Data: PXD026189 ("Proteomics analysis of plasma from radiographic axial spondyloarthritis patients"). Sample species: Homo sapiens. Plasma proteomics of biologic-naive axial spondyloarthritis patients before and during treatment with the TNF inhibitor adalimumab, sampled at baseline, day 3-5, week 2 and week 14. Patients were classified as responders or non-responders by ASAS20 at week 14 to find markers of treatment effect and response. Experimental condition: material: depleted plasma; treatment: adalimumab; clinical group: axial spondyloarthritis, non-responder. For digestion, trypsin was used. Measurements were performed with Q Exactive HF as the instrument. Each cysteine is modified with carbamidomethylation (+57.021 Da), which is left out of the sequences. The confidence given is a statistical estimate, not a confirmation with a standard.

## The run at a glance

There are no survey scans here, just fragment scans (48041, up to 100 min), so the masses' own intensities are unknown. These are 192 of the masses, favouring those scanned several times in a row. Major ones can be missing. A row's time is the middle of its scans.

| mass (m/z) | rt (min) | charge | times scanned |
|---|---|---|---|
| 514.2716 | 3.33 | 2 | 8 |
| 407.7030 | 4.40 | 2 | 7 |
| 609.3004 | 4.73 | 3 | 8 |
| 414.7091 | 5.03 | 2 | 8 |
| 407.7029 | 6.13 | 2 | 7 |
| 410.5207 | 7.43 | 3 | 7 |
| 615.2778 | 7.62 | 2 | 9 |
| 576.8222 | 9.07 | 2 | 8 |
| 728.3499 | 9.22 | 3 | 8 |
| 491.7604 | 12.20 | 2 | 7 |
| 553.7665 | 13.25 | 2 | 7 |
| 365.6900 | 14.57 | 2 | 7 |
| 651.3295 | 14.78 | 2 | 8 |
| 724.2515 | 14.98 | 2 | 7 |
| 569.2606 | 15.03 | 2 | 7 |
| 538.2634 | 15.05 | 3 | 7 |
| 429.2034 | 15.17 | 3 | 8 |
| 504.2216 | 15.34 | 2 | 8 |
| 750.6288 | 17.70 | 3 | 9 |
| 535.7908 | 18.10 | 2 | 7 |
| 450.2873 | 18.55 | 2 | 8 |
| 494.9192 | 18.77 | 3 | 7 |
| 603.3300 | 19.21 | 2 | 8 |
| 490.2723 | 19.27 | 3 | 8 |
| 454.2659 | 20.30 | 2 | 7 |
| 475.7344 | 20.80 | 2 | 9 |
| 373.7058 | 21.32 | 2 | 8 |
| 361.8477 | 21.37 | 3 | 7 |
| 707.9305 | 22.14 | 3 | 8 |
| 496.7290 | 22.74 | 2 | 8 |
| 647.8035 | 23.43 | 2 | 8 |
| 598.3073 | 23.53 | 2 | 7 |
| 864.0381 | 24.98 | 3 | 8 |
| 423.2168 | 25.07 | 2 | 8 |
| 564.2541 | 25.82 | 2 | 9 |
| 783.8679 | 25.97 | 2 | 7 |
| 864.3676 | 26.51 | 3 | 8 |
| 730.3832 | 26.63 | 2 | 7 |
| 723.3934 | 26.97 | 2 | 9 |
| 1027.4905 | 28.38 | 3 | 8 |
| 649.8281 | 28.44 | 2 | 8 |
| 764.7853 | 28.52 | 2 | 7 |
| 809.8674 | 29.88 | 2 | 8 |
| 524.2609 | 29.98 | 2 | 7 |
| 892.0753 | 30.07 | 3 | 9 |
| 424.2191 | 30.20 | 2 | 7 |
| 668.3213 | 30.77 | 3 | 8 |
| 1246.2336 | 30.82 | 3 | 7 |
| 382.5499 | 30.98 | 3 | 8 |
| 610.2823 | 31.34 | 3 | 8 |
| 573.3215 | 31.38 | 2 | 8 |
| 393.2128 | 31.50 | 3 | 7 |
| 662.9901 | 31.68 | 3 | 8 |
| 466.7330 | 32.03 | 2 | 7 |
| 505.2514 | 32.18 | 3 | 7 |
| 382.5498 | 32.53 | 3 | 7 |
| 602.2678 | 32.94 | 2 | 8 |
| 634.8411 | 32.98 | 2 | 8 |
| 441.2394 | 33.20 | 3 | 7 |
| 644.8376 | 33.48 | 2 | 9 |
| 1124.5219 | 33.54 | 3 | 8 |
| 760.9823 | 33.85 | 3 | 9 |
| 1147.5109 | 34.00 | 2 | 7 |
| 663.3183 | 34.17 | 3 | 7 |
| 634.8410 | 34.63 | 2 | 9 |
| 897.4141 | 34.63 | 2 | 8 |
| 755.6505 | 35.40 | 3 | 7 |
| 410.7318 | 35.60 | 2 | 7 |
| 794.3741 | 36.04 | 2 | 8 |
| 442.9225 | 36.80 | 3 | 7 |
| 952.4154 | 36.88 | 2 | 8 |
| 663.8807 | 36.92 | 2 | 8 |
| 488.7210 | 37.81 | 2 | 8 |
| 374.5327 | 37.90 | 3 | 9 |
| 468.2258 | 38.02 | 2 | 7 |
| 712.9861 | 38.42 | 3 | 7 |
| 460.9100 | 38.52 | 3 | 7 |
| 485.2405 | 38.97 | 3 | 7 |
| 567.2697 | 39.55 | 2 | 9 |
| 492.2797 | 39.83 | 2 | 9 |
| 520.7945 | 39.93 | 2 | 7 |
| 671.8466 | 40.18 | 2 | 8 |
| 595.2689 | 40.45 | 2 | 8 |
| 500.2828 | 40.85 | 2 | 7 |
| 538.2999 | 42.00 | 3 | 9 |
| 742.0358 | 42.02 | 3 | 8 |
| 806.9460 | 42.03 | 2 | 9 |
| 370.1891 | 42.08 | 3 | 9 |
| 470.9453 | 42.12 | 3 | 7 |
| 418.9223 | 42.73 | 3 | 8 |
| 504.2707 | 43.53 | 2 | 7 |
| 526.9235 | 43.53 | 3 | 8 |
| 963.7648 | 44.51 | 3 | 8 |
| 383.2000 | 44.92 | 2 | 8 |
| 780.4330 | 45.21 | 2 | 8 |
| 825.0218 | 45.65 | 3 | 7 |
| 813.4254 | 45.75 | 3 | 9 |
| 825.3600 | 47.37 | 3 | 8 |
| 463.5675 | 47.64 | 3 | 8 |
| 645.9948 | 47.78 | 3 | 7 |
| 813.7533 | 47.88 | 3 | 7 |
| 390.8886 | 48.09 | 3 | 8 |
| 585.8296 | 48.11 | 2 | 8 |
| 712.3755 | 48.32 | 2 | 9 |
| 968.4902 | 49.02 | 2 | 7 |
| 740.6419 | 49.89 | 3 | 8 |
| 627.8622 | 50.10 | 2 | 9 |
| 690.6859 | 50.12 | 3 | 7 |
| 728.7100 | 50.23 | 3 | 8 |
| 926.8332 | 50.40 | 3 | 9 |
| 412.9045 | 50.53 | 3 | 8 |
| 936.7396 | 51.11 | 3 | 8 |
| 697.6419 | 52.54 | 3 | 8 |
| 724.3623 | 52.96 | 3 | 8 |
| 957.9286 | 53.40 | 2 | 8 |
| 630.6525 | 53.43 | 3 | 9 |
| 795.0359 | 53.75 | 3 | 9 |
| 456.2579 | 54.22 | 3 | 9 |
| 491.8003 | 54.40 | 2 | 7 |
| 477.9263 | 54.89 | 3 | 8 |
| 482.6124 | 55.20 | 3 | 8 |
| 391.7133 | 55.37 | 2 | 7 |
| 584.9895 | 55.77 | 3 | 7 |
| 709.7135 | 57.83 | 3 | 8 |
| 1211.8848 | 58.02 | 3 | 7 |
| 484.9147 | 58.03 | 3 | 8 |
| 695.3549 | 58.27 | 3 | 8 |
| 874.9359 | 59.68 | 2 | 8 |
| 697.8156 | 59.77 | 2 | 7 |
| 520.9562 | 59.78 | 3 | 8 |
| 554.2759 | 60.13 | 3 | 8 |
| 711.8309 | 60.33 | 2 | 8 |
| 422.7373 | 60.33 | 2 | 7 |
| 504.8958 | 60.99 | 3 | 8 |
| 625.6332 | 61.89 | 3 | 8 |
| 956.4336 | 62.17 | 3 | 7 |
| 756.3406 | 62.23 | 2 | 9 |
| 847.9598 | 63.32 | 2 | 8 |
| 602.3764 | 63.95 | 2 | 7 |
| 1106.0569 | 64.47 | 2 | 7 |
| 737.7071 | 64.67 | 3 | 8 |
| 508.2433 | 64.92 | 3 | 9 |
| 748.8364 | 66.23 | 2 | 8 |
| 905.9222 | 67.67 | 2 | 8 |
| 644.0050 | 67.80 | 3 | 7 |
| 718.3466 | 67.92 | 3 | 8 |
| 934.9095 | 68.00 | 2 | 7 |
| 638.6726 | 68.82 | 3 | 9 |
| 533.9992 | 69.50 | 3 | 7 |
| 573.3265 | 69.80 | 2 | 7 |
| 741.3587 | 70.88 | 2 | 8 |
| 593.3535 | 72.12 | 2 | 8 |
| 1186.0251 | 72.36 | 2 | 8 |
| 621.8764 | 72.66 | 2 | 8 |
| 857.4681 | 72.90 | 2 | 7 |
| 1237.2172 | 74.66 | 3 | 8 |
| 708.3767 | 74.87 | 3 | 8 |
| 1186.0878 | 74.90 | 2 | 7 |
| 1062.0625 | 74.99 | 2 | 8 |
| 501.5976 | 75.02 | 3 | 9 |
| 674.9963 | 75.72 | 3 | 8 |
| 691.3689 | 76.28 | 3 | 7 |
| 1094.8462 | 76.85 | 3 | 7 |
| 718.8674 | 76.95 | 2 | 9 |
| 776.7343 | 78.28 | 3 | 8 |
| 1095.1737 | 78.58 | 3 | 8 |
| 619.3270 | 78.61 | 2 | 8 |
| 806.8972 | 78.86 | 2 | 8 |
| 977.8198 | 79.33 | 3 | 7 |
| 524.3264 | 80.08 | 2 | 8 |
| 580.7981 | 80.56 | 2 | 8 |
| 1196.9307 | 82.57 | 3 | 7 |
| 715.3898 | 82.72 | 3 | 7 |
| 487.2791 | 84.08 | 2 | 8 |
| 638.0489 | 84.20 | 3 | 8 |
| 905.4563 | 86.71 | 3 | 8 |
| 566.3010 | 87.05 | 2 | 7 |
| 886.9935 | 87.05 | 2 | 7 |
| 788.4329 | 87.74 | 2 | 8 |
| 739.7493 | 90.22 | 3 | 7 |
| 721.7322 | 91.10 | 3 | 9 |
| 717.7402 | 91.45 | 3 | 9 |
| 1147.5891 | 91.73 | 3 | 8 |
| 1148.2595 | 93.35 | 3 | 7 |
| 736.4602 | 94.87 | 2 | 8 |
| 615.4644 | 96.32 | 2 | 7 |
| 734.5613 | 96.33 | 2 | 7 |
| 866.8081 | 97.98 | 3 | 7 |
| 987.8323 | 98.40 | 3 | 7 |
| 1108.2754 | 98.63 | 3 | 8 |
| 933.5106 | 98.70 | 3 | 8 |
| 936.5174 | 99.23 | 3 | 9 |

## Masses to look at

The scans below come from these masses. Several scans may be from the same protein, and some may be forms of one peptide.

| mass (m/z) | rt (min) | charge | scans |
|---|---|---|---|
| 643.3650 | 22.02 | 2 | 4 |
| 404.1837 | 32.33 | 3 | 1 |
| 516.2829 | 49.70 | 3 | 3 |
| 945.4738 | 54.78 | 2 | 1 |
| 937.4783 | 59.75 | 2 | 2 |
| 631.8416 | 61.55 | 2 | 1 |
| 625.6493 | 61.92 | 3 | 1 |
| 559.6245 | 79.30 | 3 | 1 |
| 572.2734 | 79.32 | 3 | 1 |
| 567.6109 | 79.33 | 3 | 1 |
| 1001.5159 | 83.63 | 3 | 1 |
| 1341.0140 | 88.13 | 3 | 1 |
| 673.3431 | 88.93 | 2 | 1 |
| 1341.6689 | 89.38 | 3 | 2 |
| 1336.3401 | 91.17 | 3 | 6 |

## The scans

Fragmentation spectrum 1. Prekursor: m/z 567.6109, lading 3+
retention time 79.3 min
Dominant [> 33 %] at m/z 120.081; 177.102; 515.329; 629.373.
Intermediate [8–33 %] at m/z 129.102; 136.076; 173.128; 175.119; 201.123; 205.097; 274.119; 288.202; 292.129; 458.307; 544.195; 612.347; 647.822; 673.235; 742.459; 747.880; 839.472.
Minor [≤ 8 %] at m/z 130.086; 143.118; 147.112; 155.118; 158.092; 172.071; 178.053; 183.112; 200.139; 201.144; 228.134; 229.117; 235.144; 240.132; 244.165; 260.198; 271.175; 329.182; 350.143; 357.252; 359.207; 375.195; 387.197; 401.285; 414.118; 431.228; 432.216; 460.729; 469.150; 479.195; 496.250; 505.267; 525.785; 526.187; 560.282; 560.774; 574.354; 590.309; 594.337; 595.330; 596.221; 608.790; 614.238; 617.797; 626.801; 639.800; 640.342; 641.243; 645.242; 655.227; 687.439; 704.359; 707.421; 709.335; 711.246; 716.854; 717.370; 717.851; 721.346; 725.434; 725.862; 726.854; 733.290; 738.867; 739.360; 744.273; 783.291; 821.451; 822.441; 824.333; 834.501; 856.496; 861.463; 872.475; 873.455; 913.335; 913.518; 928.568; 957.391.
Candidate sequences: {"GFSLDEATNLNGGLLR with an aluminium ion in place of three protons (+23.958 Da) (unlocalised)": "90%"}
Assigned peaks:
m/z 120.081: F immonium
m/z 158.092: y1-NH3
m/z 172.071: internal NG
m/z 173.128: internal SL-CO
m/z 175.119: y1
m/z 177.102: a2
m/z 183.112: internal SL-H2O
m/z 200.139: internal NL-CO
m/z 201.123: internal SL
m/z 201.144: y3²⁺
m/z 205.097: b2
m/z 228.134: internal NL
m/z 271.175: y2-NH3
m/z 274.119: b3-H2O
m/z 288.202: y2
m/z 292.129: b3
m/z 329.182: internal TNL
m/z 387.197: b4-H2O
m/z 401.285: y3
m/z 458.307: y4
m/z 469.150: internal SLD(+23.96)E
m/z 515.329: y5
m/z 526.187: b5-H2O
m/z 544.195: b5
m/z 612.347: y6-NH3
m/z 629.373: y6
m/z 639.800: y12-H2O²⁺
m/z 645.242: a6
m/z 655.227: b6-H2O
m/z 673.235: b6
m/z 725.434: y7-NH3
m/z 742.459: y7
m/z 744.273: b7
m/z 839.472: y8-NH3
m/z 856.496: y8

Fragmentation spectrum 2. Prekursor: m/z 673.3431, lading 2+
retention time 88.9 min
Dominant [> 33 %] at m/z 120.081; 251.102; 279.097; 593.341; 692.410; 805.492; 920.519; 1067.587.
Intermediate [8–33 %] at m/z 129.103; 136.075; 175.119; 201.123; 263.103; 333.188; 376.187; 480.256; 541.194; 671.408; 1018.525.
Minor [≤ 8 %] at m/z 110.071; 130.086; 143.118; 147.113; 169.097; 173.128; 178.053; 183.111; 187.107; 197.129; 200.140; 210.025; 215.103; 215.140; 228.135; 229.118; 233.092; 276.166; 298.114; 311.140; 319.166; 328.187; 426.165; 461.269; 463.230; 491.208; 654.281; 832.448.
Candidate sequences: {"DYFDLVLFGTR": "99%"}
Assigned peaks:
m/z 120.081: F immonium
m/z 136.075: Y immonium
m/z 175.119: y1
m/z 201.123: internal DL-CO
m/z 229.118: internal DL
m/z 251.102: a2
m/z 263.103: internal FD
m/z 276.166: y2
m/z 279.097: b2
m/z 311.140: internal YF
m/z 328.187: internal DLV
m/z 333.188: y3
m/z 376.187: internal FDL
m/z 426.165: b3
m/z 463.230: y4-NH3
m/z 480.256: y4
m/z 541.194: b4
m/z 593.341: y5
m/z 654.281: b5
m/z 692.410: y6
m/z 805.492: y7
m/z 920.519: y8
m/z 1067.587: y9

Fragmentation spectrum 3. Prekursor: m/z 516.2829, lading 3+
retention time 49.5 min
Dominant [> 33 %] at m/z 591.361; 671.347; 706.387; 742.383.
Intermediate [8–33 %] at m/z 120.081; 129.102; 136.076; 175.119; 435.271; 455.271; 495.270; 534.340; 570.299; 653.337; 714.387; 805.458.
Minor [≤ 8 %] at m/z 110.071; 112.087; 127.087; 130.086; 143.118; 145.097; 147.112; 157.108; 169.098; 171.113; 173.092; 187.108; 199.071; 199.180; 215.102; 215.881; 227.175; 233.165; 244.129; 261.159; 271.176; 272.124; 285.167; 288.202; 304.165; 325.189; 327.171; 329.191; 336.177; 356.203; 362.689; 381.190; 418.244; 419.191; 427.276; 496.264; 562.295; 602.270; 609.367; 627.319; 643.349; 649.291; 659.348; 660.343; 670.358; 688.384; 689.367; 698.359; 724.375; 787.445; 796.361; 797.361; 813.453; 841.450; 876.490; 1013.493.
Candidate sequences: {"RQAVDTAVDGVFIR": "99%"}
Assigned peaks:
m/z 112.087: R-NH3 immonium
m/z 120.081: F immonium
m/z 143.118: internal AV-CO
m/z 145.097: internal TA-CO
m/z 157.108: y1-H2O
m/z 171.113: internal AV
m/z 173.092: internal TA
m/z 175.119: y1
m/z 187.108: internal VD-CO
m/z 215.102: internal VD
m/z 233.165: internal FI-CO
m/z 261.159: internal FI
m/z 271.176: y2-NH3
m/z 272.124: internal VDG
m/z 285.167: b2
m/z 288.202: y2
m/z 304.165: internal GVF
m/z 327.171: b6-H2O²⁺
m/z 336.177: b6²⁺
m/z 356.203: b3
m/z 362.689: b7-H2O²⁺
m/z 418.244: y3-NH3
m/z 419.191: internal DGVF
m/z 427.276: a4
m/z 435.271: y3
m/z 455.271: b4
m/z 534.340: y4
m/z 570.299: b5
m/z 591.361: y5
m/z 643.349: a6
m/z 653.337: b6-H2O
m/z 671.347: b6
m/z 689.367: y6-NH3
m/z 706.387: y6
m/z 714.387: a7
m/z 724.375: b7-H2O
m/z 742.383: b7
m/z 787.445: y7-H2O
m/z 805.458: y7
m/z 813.453: a8
m/z 841.450: b8
m/z 876.490: y8
m/z 1013.493: b10

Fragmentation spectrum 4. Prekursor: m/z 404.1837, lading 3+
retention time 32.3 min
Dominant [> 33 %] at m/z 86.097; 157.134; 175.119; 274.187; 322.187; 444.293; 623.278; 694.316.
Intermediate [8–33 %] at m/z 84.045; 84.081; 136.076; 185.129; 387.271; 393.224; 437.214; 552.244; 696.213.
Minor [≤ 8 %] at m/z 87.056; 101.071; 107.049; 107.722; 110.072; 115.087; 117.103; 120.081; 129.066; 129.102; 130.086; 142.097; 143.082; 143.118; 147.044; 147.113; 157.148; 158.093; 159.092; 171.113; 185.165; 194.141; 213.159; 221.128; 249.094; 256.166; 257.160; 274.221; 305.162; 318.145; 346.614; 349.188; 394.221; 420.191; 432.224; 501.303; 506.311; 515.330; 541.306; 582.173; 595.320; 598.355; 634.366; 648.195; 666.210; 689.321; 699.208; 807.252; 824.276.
Candidate sequences: {"AAISGENAGLVR plus an iron(III) ion in place of three protons (+52.911 Da), site not determined": "90%"}
Assigned peaks:
m/z 86.097: L/I immonium
m/z 87.056: N immonium
m/z 115.087: a2
m/z 143.082: b2
m/z 158.093: y1-NH3
m/z 175.119: y1
m/z 194.141: y3²⁺
m/z 256.166: b3
m/z 257.160: y2-NH3
m/z 274.187: y2
m/z 387.271: y3
m/z 444.293: y4
m/z 515.330: y5
m/z 582.173: b6
m/z 696.213: b7
m/z 807.252: b9-NH3
m/z 824.276: b9

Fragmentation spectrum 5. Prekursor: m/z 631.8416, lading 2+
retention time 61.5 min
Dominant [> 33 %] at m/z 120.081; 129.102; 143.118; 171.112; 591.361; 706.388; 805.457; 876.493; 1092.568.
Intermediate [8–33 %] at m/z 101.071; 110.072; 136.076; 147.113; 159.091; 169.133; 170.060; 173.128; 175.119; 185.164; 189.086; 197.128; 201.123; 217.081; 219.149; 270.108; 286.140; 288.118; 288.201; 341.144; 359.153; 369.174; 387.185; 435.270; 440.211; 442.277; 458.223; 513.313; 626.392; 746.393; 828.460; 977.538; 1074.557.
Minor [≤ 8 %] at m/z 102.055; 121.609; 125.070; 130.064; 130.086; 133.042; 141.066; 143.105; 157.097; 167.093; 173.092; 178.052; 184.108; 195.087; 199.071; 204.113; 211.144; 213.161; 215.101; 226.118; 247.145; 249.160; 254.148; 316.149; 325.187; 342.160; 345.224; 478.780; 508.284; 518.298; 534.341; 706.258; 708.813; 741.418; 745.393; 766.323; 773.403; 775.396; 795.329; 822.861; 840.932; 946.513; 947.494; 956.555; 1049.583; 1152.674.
Relative to scan 3, the neutral mass is about 284.16 Da lighter. Shared peaks include scan 3's y1, y2, y3, y4, y5, y6, y7 and y8. Shifted by that mass: scan 3's b4 to 171.112 (b2 here), b5 to 286.140 (b3 here), b6 to 387.185 (b4 here), b7 to 458.223 (b5 here).
Candidate sequences: {"AVDTAVDGVFIR": "99%"}
Assigned peaks:
m/z 120.081: F immonium
m/z 129.102: internal GV-CO
m/z 143.118: a2
m/z 157.097: internal GV
m/z 171.112: b2
m/z 173.092: internal TA
m/z 175.119: y1
m/z 189.086: internal DT-CO
m/z 199.071: internal DT-H2O
m/z 215.101: internal VD
m/z 217.081: internal DT
m/z 219.149: internal VF-CO
m/z 247.145: internal VF
m/z 270.108: internal DTA-H2O
m/z 286.140: b3
m/z 288.118: internal DTA
m/z 288.201: y2
m/z 316.149: internal VDT
m/z 369.174: b4-H2O
m/z 387.185: b4
m/z 435.270: y3
m/z 440.211: b5-H2O
m/z 458.223: b5
m/z 534.341: y4
m/z 591.361: y5
m/z 706.388: y6
m/z 805.457: y7
m/z 876.493: y8
m/z 977.538: y9
m/z 1074.557: y10-H2O
m/z 1092.568: y10

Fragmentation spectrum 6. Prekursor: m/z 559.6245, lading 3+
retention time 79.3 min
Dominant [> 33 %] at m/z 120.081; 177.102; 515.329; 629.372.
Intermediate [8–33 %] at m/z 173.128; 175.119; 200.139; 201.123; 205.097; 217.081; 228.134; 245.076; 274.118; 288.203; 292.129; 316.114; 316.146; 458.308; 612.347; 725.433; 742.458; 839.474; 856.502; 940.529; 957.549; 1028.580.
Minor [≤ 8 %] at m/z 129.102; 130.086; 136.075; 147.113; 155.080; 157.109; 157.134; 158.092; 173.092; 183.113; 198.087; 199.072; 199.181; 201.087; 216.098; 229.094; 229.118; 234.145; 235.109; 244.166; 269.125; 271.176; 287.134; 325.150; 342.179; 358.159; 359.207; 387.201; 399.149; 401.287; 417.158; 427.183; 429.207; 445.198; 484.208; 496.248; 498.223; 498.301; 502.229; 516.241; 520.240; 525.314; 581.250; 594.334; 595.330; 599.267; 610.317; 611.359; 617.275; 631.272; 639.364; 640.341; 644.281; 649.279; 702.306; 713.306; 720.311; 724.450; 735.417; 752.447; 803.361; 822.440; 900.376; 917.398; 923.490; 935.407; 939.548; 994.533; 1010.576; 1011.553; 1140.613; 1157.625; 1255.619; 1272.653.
Compared with scan 1, this peptide measures about 23.96 Da lighter. The peaks in common include scan 1's y1, y2, y3, y4, y5, y6, y7 and y8. Moved by the same mass: that scan's b5 to 520.240, b6 to 649.279.
Candidate sequences: {"GFSLDEATNLNGGLLR": "99%"}
Assigned peaks:
m/z 120.081: F immonium
m/z 155.080: internal AT-H2O
m/z 157.109: y1-H2O
m/z 158.092: y1-NH3
m/z 173.092: internal AT
m/z 173.128: internal SL-CO
m/z 175.119: y1
m/z 177.102: a2
m/z 183.113: internal SL-H2O
m/z 198.087: internal TN-H2O
m/z 200.139: internal NL-CO
m/z 201.087: internal EA
m/z 201.123: internal SL
m/z 205.097: b2
m/z 216.098: internal TN
m/z 217.081: internal DE-CO
m/z 228.134: internal NL
m/z 229.094: internal NGG
m/z 229.118: internal LD
m/z 235.109: internal FS
m/z 245.076: internal DE
m/z 269.125: internal ATN-H2O
m/z 271.176: y2-NH3
m/z 274.118: b3-H2O
m/z 287.134: internal ATN
m/z 288.203: y2
m/z 292.129: b3
m/z 316.114: internal DEA
m/z 342.179: internal NLN
m/z 358.159: internal LDE
m/z 387.201: b4-H2O
m/z 401.287: y3
m/z 417.158: internal DEAT
m/z 458.308: y4
m/z 498.301: y5-NH3
m/z 502.229: b5-H2O
m/z 515.329: y5
m/z 520.240: b5
m/z 612.347: y6-NH3
m/z 629.372: y6
m/z 631.272: b6-H2O
m/z 649.279: b6
m/z 702.306: b7-H2O
m/z 725.433: y7-NH3
m/z 742.458: y7
m/z 803.361: b8-H2O
m/z 839.474: y8-NH3
m/z 856.502: y8
m/z 917.398: b9-H2O
m/z 935.407: b9
m/z 940.529: y9-NH3
m/z 957.549: y9
m/z 1010.576: y10-H2O
m/z 1011.553: y10-NH3
m/z 1028.580: y10
m/z 1157.625: y11
m/z 1255.619: y12-NH3
m/z 1272.653: y12

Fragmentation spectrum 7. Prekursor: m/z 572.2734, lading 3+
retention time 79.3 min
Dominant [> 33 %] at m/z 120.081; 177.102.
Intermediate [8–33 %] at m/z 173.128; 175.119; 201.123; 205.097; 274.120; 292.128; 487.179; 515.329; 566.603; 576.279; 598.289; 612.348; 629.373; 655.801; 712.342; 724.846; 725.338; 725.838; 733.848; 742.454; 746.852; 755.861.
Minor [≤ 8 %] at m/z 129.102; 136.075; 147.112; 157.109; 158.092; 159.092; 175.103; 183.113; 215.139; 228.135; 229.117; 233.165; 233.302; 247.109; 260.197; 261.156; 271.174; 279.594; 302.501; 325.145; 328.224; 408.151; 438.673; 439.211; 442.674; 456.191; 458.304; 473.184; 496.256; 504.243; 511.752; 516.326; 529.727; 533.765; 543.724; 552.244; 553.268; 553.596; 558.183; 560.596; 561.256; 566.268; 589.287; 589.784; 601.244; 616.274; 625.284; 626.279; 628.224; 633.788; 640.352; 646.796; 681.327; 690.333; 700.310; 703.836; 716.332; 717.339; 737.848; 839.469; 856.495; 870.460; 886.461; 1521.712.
Compared with scan 6, the neutral mass is about 37.95 Da heavier. Recurring here: scan 6's b2, b3, y1, y4, y5, y6, y7 and y8. Moved by the same mass: scan 6's b5 to 558.183.
Candidate sequences: {"GFSLDEATNLNGGLLR and a calcium ion in place of two protons (+37.947 Da), position not fixed by the fragments": "90%"}
Assigned peaks:
m/z 120.081: F immonium
m/z 157.109: y1-H2O
m/z 158.092: y1-NH3
m/z 173.128: internal SL-CO
m/z 175.119: y1
m/z 177.102: a2
m/z 183.113: internal SL-H2O
m/z 201.123: internal SL
m/z 205.097: b2
m/z 228.135: internal NL
m/z 271.174: y2-NH3
m/z 274.120: b3-H2O
m/z 292.128: b3
m/z 458.304: y4
m/z 504.243: y14³⁺
m/z 515.329: y5
m/z 553.268: y15³⁺
m/z 558.183: b5
m/z 566.268: parent-H2O³⁺
m/z 566.603: parent-NH3³⁺
m/z 612.348: y6-NH3
m/z 629.373: y6
m/z 646.796: y12-H2O²⁺
m/z 655.801: y12²⁺
m/z 703.836: y13-NH3²⁺
m/z 712.342: y13²⁺
m/z 742.454: y7
m/z 746.852: y14-H2O²⁺
m/z 755.861: y14²⁺
m/z 839.469: y8-NH3
m/z 856.495: y8

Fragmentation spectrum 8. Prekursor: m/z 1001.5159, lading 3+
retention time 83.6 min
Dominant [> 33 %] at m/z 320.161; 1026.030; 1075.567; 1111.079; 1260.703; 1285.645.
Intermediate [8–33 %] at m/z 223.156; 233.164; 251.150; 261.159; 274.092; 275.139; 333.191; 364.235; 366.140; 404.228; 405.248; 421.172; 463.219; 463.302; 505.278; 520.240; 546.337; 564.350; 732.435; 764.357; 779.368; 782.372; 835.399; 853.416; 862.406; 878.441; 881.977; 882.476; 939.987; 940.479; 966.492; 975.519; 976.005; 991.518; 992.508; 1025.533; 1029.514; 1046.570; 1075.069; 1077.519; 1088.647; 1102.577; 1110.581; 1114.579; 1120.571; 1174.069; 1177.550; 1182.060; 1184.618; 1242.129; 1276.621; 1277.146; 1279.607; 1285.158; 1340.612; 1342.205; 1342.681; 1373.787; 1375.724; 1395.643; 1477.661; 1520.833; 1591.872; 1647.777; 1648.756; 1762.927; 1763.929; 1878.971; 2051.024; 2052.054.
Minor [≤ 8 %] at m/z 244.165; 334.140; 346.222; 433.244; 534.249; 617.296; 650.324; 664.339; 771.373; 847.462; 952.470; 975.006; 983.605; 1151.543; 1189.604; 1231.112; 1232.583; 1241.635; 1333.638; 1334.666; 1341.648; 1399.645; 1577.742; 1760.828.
Candidate sequences: {"TAFISDFAVTADGN(+0.98)AFIGDIKDKVTAWK": "95%"}
Assigned peaks:
m/z 233.164: internal FI-CO
m/z 261.159: internal FI
m/z 320.161: b3
m/z 333.191: y2
m/z 334.140: internal DFA
m/z 404.228: y3
m/z 405.248: a4
m/z 421.172: internal SDFA
m/z 433.244: b4
m/z 463.219: internal FISD
m/z 505.278: y4
m/z 617.296: b6-H2O
m/z 732.435: y6
m/z 764.357: b7-H2O
m/z 782.372: b7
m/z 835.399: b8-H2O
m/z 847.462: y7
m/z 853.416: b8
m/z 882.476: y16²⁺
m/z 939.987: y17²⁺
m/z 952.470: b9
m/z 966.492: y18-H2O²⁺
m/z 975.519: y18²⁺
m/z 1026.030: y19²⁺
m/z 1075.567: y20²⁺
m/z 1088.647: y9
m/z 1102.577: y21-NH3²⁺
m/z 1111.079: y21²⁺
m/z 1184.618: y22²⁺
m/z 1242.129: y23²⁺
m/z 1260.703: y11
m/z 1276.621: y24-H2O²⁺
m/z 1277.146: y24-NH3²⁺
m/z 1285.645: y24²⁺
m/z 1342.205: y25²⁺
m/z 1373.787: y12
m/z 1520.833: y13
m/z 1591.872: y14
m/z 1763.929: y16
m/z 1878.971: y17
m/z 2051.024: y19

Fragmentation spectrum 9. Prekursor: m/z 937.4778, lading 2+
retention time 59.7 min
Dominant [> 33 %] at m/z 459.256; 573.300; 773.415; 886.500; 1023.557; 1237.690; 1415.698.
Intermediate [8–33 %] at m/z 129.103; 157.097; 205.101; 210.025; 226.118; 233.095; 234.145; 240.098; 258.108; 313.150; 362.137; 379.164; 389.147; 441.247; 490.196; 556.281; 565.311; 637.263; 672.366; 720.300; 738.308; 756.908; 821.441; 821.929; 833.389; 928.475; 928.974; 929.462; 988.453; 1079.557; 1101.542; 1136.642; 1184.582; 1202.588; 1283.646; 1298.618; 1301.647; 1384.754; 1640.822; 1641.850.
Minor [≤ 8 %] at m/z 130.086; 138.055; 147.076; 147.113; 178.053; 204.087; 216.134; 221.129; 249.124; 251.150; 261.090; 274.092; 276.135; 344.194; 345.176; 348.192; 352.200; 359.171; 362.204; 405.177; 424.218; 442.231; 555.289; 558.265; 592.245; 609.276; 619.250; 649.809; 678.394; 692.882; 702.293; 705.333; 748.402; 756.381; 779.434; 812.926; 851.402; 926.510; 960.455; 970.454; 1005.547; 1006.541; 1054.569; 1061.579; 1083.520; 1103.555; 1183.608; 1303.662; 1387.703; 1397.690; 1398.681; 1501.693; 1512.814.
Candidate sequences: {"TMEQFTIHLTVNPQSK": "99%"}
Assigned peaks:
m/z 129.103: y1-H2O
m/z 130.086: y1-NH3
m/z 147.113: y1
m/z 205.101: a2
m/z 216.134: y2-H2O
m/z 221.129: internal FT-CO
m/z 226.118: internal PQ
m/z 233.095: b2
m/z 234.145: y2
m/z 240.098: internal EQ-H2O
m/z 249.124: internal FT
m/z 251.150: internal IH
m/z 258.108: internal EQ
m/z 261.090: internal ME
m/z 276.135: internal QF
m/z 313.150: internal PQS
m/z 344.194: y3-H2O
m/z 345.176: y3-NH3
m/z 352.200: internal TIH
m/z 362.137: b3
m/z 362.204: y3
m/z 389.147: internal MEQ
m/z 405.177: internal EQF
m/z 441.247: y4-H2O
m/z 442.231: y4-NH3
m/z 459.256: y4
m/z 490.196: b4
m/z 555.289: y5-H2O
m/z 573.300: y5
m/z 619.250: b5-H2O
m/z 637.263: b5
m/z 672.366: y6
m/z 692.882: y12²⁺
m/z 720.300: b6-H2O
m/z 738.308: b6
m/z 748.402: y13-NH3²⁺
m/z 756.381: y7-NH3
m/z 756.908: y13²⁺
m/z 773.415: y7
m/z 812.926: y14-NH3²⁺
m/z 821.441: y14²⁺
m/z 833.389: b7-H2O
m/z 851.402: b7
m/z 886.500: y8
m/z 928.475: parent-H2O²⁺
m/z 928.974: parent-NH3²⁺
m/z 960.455: a8
m/z 970.454: b8-H2O
m/z 988.453: b8
m/z 1005.547: y9-H2O
m/z 1006.541: y9-NH3
m/z 1023.557: y9
m/z 1083.520: b9-H2O
m/z 1101.542: b9
m/z 1136.642: y10
m/z 1184.582: b10-H2O
m/z 1202.588: b10
m/z 1237.690: y11
m/z 1283.646: b11-H2O
m/z 1301.647: b11
m/z 1384.754: y12
m/z 1387.703: a12
m/z 1397.690: b12-H2O
m/z 1398.681: b12-NH3
m/z 1415.698: b12
m/z 1512.814: y13
m/z 1640.822: b14
m/z 1641.850: y14

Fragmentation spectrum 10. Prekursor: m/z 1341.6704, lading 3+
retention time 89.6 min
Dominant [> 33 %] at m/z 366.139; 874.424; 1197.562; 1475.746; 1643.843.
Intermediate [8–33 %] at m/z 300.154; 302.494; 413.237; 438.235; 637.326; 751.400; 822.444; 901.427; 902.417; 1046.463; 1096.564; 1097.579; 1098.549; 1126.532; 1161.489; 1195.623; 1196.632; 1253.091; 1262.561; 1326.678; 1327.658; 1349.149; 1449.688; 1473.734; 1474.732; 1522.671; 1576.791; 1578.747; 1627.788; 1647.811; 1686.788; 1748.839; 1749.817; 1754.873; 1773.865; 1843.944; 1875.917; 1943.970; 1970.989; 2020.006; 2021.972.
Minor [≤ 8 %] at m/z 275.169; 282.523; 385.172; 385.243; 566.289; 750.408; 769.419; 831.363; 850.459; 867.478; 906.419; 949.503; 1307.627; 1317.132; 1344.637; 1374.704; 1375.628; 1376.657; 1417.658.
Candidate sequences: {"GIEILNQVQ(+0.98)ESLPELSNHASILIM(+15.99)LTDGDPTEGVTDR via the M+1 peak": "55%", "GIEILNQ(+0.98)VQ(+0.98)ESLPELSNHASILIM(+15.99)LTDGDPTEGVTDR": "10%", "GIEILN(+0.98)QVQ(+0.98)ESLPELSNHASILIM(+15.99)LTDGDPTEGVTDR": "10%"}
Assigned peaks for the first candidate:
m/z 300.154: b3
m/z 385.172: internal PTEG
m/z 385.243: a4
m/z 413.237: b4
m/z 750.408: b7-H2O
m/z 751.400: b7-NH3
m/z 850.459: b8-NH3
m/z 867.478: b8
m/z 874.424: y8
m/z 1046.463: y10
m/z 1161.489: y11
m/z 1262.561: y12
m/z 1349.149: y25²⁺
m/z 1375.628: y13
m/z 1522.671: y14
m/z 1627.788: y30²⁺
m/z 1748.839: y16
m/z 1843.944: y17-H2O
m/z 2020.006: y19

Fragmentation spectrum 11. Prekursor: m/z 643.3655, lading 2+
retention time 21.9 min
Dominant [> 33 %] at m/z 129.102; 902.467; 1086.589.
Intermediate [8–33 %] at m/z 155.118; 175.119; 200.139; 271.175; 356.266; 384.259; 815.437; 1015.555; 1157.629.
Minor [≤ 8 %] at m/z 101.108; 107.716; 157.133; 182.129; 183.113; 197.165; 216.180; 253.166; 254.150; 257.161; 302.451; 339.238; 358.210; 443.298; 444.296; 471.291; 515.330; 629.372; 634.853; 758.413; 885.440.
Relative to scan 4, this peptide measures about 75.19 Da heavier. Recurring here: that scan's y1, y4 and y5.
Candidate sequences: {"KAAISGENAGLVR": "99%"}
Assigned peaks:
m/z 101.108: a1
m/z 175.119: y1
m/z 182.129: b2-H2O
m/z 183.113: b2-NH3
m/z 200.139: b2
m/z 253.166: b3-H2O
m/z 254.150: b3-NH3
m/z 257.161: y2-NH3
m/z 271.175: b3
m/z 356.266: a4
m/z 384.259: b4
m/z 443.298: a5
m/z 444.296: y4
m/z 471.291: b5
m/z 515.330: y5
m/z 629.372: y6
m/z 634.853: parent-NH3²⁺
m/z 758.413: y7
m/z 815.437: y8
m/z 885.440: y9-NH3
m/z 902.467: y9
m/z 1015.555: y10
m/z 1086.589: y11
m/z 1157.629: y12

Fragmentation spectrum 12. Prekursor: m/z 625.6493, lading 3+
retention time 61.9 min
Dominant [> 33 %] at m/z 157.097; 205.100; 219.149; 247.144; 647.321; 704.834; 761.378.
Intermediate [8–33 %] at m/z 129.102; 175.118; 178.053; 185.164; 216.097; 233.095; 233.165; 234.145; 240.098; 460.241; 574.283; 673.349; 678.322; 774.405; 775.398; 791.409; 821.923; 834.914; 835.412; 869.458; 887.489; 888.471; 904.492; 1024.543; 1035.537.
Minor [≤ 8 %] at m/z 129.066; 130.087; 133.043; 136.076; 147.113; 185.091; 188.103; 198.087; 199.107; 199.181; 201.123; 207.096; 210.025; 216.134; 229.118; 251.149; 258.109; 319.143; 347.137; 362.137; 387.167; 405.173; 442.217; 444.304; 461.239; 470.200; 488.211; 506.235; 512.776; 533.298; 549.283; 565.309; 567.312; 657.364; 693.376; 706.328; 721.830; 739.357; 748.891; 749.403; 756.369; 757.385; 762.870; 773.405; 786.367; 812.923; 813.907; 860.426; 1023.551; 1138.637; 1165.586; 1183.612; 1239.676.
Against scan 9, this peptide measures about 0.99 Da heavier. Recurring here: scan 9's b2, b3, y1 and y2. Shifted by that mass: scan 9's y4 to 460.241, y5 to 574.283, y6 to 673.349, y7 to 774.405, y8 to 887.489.
Candidate sequences: {"TMEQFTIHLTVNPQ(+0.98)SK": "98%"}
Assigned peaks:
m/z 129.102: y1-H2O
m/z 130.087: y1-NH3
m/z 147.113: y1
m/z 205.100: a2
m/z 216.134: y2-H2O
m/z 233.095: b2
m/z 234.145: y2
m/z 362.137: b3
m/z 460.241: y4
m/z 512.776: y9²⁺
m/z 574.283: y5
m/z 673.349: y6
m/z 693.376: y12²⁺
m/z 748.891: y13-NH3²⁺
m/z 774.405: y7
m/z 812.923: y14-H2O²⁺
m/z 821.923: y14²⁺
m/z 887.489: y8
m/z 1024.543: y9

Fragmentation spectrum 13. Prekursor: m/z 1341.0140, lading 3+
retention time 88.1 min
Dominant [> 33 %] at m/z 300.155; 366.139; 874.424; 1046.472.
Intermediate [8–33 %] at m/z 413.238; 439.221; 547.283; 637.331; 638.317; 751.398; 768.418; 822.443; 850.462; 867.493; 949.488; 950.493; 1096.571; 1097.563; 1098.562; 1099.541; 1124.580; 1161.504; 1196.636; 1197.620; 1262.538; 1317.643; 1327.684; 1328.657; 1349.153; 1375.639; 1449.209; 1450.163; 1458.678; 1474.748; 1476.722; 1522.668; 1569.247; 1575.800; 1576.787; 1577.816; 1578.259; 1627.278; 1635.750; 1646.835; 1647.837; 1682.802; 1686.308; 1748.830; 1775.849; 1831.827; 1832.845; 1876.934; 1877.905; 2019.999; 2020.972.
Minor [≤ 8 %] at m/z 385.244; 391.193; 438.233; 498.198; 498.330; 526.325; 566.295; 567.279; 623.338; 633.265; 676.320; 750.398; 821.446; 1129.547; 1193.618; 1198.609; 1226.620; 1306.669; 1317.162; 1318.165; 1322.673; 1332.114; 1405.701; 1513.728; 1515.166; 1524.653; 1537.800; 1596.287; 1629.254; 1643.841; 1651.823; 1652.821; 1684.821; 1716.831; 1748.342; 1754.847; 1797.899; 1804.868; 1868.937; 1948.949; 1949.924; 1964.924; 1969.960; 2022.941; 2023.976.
Candidate sequences: {"GIEILNQVQESLPELSNHASILIM(+15.99)LTDGDPTEGVTDR": "99%"}
Assigned peaks:
m/z 300.155: b3
m/z 385.244: a4
m/z 391.193: y3
m/z 413.238: b4
m/z 498.330: a5
m/z 526.325: b5
m/z 547.283: y5
m/z 623.338: b6-NH3
m/z 676.320: y6
m/z 751.398: b7-NH3
m/z 768.418: b7
m/z 850.462: b8-NH3
m/z 867.493: b8
m/z 874.424: y8
m/z 1046.472: y10
m/z 1124.580: b10
m/z 1161.504: y11
m/z 1193.618: b22²⁺
m/z 1262.538: y12
m/z 1349.153: y25²⁺
m/z 1375.639: y13
m/z 1405.701: y26²⁺
m/z 1449.209: y27²⁺
m/z 1513.728: y28²⁺
m/z 1522.668: y14
m/z 1569.247: y29-NH3²⁺
m/z 1627.278: y30²⁺
m/z 1635.750: y15
m/z 1682.802: y31-NH3²⁺
m/z 1748.342: y32²⁺
m/z 1748.830: y16
m/z 1804.868: y33²⁺
m/z 1948.949: y18
m/z 2019.999: y19

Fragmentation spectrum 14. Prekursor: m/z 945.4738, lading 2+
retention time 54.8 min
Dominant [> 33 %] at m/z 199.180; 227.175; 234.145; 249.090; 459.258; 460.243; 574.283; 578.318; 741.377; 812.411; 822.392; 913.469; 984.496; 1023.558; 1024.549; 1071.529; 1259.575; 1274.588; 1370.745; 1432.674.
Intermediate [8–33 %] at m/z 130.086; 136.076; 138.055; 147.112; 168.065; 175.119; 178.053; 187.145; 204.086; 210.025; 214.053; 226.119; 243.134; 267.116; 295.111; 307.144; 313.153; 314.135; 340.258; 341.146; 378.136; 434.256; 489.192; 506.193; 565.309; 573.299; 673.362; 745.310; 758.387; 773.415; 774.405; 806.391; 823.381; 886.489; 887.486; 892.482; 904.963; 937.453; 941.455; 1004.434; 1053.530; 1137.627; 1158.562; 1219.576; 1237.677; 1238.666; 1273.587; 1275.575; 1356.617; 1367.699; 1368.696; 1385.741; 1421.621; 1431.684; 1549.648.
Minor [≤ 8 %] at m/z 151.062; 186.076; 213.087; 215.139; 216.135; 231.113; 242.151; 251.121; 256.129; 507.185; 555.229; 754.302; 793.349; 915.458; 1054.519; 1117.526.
Against scan 9, this peptide measures about 15.99 Da heavier. The peaks in common include scan 9's y1, y2, y4, y5, y7, y8, y9 and y11. Moved by the same mass: that scan's b2 to 249.090, b3 to 378.136, b4 to 506.193, b6 to 754.302, b8 to 1004.434.
Candidate sequences: {"TM(+15.99)EQFTIHLTVNPQSK": "99%"}
Assigned peaks:
m/z 130.086: y1-NH3
m/z 147.112: y1
m/z 216.135: y2-H2O
m/z 234.145: y2
m/z 249.090: b2
m/z 313.153: internal PQS
m/z 314.135: b3-CH4SO
m/z 378.136: b3
m/z 459.258: y4
m/z 506.193: b4
m/z 573.299: y5
m/z 754.302: b6
m/z 773.415: y7
m/z 886.489: y8
m/z 887.486: y8+i
m/z 913.469: parent-CH4SO²⁺
m/z 1004.434: b8
m/z 1023.558: y9
m/z 1053.530: b9-CH4SO
m/z 1117.526: b9
m/z 1237.677: y11
m/z 1367.699: b12-CH4SO
m/z 1431.684: b12

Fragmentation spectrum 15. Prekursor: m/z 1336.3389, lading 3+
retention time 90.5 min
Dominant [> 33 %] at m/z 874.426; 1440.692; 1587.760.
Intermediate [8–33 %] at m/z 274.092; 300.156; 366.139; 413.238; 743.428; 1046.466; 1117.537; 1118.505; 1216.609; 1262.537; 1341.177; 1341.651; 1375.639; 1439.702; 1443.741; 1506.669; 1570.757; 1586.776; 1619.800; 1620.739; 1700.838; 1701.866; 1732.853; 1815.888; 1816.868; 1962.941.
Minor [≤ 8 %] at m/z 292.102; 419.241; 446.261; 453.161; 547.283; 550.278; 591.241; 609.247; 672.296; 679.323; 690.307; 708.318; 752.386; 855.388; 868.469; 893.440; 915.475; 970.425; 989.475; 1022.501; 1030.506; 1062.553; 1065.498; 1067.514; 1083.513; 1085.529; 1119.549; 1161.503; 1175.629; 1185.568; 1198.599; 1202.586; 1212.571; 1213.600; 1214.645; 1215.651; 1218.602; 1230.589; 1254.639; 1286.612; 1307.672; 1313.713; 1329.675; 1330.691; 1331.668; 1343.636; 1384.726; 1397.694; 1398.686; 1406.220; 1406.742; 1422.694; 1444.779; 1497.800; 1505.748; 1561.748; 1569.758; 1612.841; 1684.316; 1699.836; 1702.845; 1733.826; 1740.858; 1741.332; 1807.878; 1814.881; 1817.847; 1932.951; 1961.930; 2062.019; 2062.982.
Candidate sequences: {"GIEILNQ(+0.98)VQESLPELSNHASILIMLTDGDPTEGVTDR via the M+1 peak": "50%", "GIEILNQ(+0.98)VQ(+0.98)ESLPELSNHASILIMLTDGDPTEGVTDR": "25%", "GIEILNQ(+0.98)VQESLPELSN(+0.98)HASILIMLTDGDPTEGVTDR": "10%"}
Assigned peaks for the first candidate:
m/z 300.156: b3
m/z 413.238: b4
m/z 547.283: y5
m/z 679.323: y13-H2O²⁺
m/z 752.386: b7-NH3
m/z 868.469: b8
m/z 874.426: y8
m/z 1046.466: y10
m/z 1119.549: y21-NH3²⁺
m/z 1161.503: y11
m/z 1262.537: y12
m/z 1307.672: b12-H2O
m/z 1341.177: y25²⁺
m/z 1375.639: y13
m/z 1397.694: y26²⁺
m/z 1505.748: y28²⁺
m/z 1506.669: y14
m/z 1569.758: y29²⁺
m/z 1732.853: y16
m/z 1740.858: y32²⁺
m/z 1932.951: y18

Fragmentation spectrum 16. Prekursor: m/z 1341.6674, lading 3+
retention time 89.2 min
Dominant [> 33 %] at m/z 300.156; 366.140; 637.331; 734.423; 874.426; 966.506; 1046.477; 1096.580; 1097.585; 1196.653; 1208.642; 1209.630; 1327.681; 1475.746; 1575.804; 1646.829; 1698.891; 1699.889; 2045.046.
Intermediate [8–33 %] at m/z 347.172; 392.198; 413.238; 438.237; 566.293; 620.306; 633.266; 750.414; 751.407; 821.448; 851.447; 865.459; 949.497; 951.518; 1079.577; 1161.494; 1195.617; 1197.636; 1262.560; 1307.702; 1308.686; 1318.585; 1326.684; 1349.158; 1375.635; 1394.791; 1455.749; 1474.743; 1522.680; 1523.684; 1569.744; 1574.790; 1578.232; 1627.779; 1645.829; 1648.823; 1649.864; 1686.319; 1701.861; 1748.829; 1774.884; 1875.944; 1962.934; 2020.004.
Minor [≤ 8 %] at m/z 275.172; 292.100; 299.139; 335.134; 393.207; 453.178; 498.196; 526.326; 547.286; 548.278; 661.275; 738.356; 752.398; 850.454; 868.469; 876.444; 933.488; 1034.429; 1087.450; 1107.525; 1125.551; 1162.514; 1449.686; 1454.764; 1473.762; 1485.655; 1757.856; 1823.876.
Candidate sequences: {"GIEILN(+0.98)QVQ(+0.98)ESLPELSNHASILIM(+15.99)LTDGDPTEGVTDR": "30%", "GIEILN(+0.98)QVQESLPELSNHASILIM(+15.99)LTDGDPTEGVTDR via the M+1 peak": "25%", "GIEILNQ(+0.98)VQ(+0.98)ESLPELSNHASILIM(+15.99)LTDGDPTEGVTDR": "25%", "GIEILNQVQ(+0.98)ESLPELSNHASILIM(+15.99)LTDGDPTEGVTDR via the M+1 peak": "10%"}
Assigned peaks for the first candidate:
m/z 300.156: b3
m/z 413.238: b4
m/z 526.326: b5
m/z 547.286: y5
m/z 751.407: b7-H2O
m/z 850.454: b8-H2O
m/z 851.447: b8-NH3
m/z 868.469: b8
m/z 874.426: y8
m/z 1046.477: y10
m/z 1161.494: y11
m/z 1262.560: y12
m/z 1308.686: b12-H2O
m/z 1326.684: b12
m/z 1349.158: y25²⁺
m/z 1375.635: y13
m/z 1522.680: y14
m/z 1523.684: y14+i
m/z 1569.744: y29-NH3²⁺
m/z 1578.232: y29²⁺
m/z 1627.779: y30²⁺
m/z 1648.823: b15-NH3
m/z 1748.829: y16
m/z 2020.004: y19

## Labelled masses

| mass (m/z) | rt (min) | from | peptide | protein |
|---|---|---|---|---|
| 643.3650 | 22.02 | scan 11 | KAAISGENAGLVR | ITIH1 |
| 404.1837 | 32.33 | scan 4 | AAISGENAGLVR with an iron(III) ion in place of three protons (+52.911 Da) (unlocalised) | ITIH1 |
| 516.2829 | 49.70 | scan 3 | RQAVDTAVDGVFIR | ITIH1 |
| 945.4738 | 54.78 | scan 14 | TM(+15.99)EQFTIHLTVNPQSK | ITIH1 |
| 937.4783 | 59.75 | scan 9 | TMEQFTIHLTVNPQSK | ITIH1 |
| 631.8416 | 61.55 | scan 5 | AVDTAVDGVFIR | ITIH1 |
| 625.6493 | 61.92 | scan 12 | TMEQFTIHLTVNPQ(+0.98)SK | ITIH1 |
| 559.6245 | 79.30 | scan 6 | GFSLDEATNLNGGLLR | ITIH1 |
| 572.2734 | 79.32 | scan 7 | GFSLDEATNLNGGLLR + a calcium ion in place of two protons (+37.947 Da) (site open) | ITIH1 |
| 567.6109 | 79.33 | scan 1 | GFSLDEATNLNGGLLR with an aluminium ion in place of three protons (+23.958 Da); the site is not settled | ITIH1 |
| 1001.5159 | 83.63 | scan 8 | TAFISDFAVTADGN(+0.98)AFIGDIKDKVTAWK | ITIH1 |
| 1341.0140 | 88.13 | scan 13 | GIEILNQVQESLPELSNHASILIM(+15.99)LTDGDPTEGVTDR | ITIH1 |
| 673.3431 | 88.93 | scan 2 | DYFDLVLFGTR | ITIH1 |
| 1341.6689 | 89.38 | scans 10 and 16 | GIEILNQVQ(+0.98)ESLPELSNHASILIM(+15.99)LTDGDPTEGVTDR via the M+1 peak (uncertain) | ITIH1, if the peptide is right |
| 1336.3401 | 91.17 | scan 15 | GIEILNQ(+0.98)VQESLPELSNHASILIMLTDGDPTEGVTDR via the M+1 peak (modification uncertain) | ITIH1 |

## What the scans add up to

- Scans 1, 2, 3, 4, 5, 6, 7, 8, 9, 11, 12, 13, 14, 15 and 16: 9 peptides of Inter-alpha-trypsin inhibitor heavy chain H1 (ITIH1, P19827). These scans cover residues 41-54, 94-121, 125-137, 142-157, 326-336 and 361-413 of its 911 residues. Scan 10 may belong here too.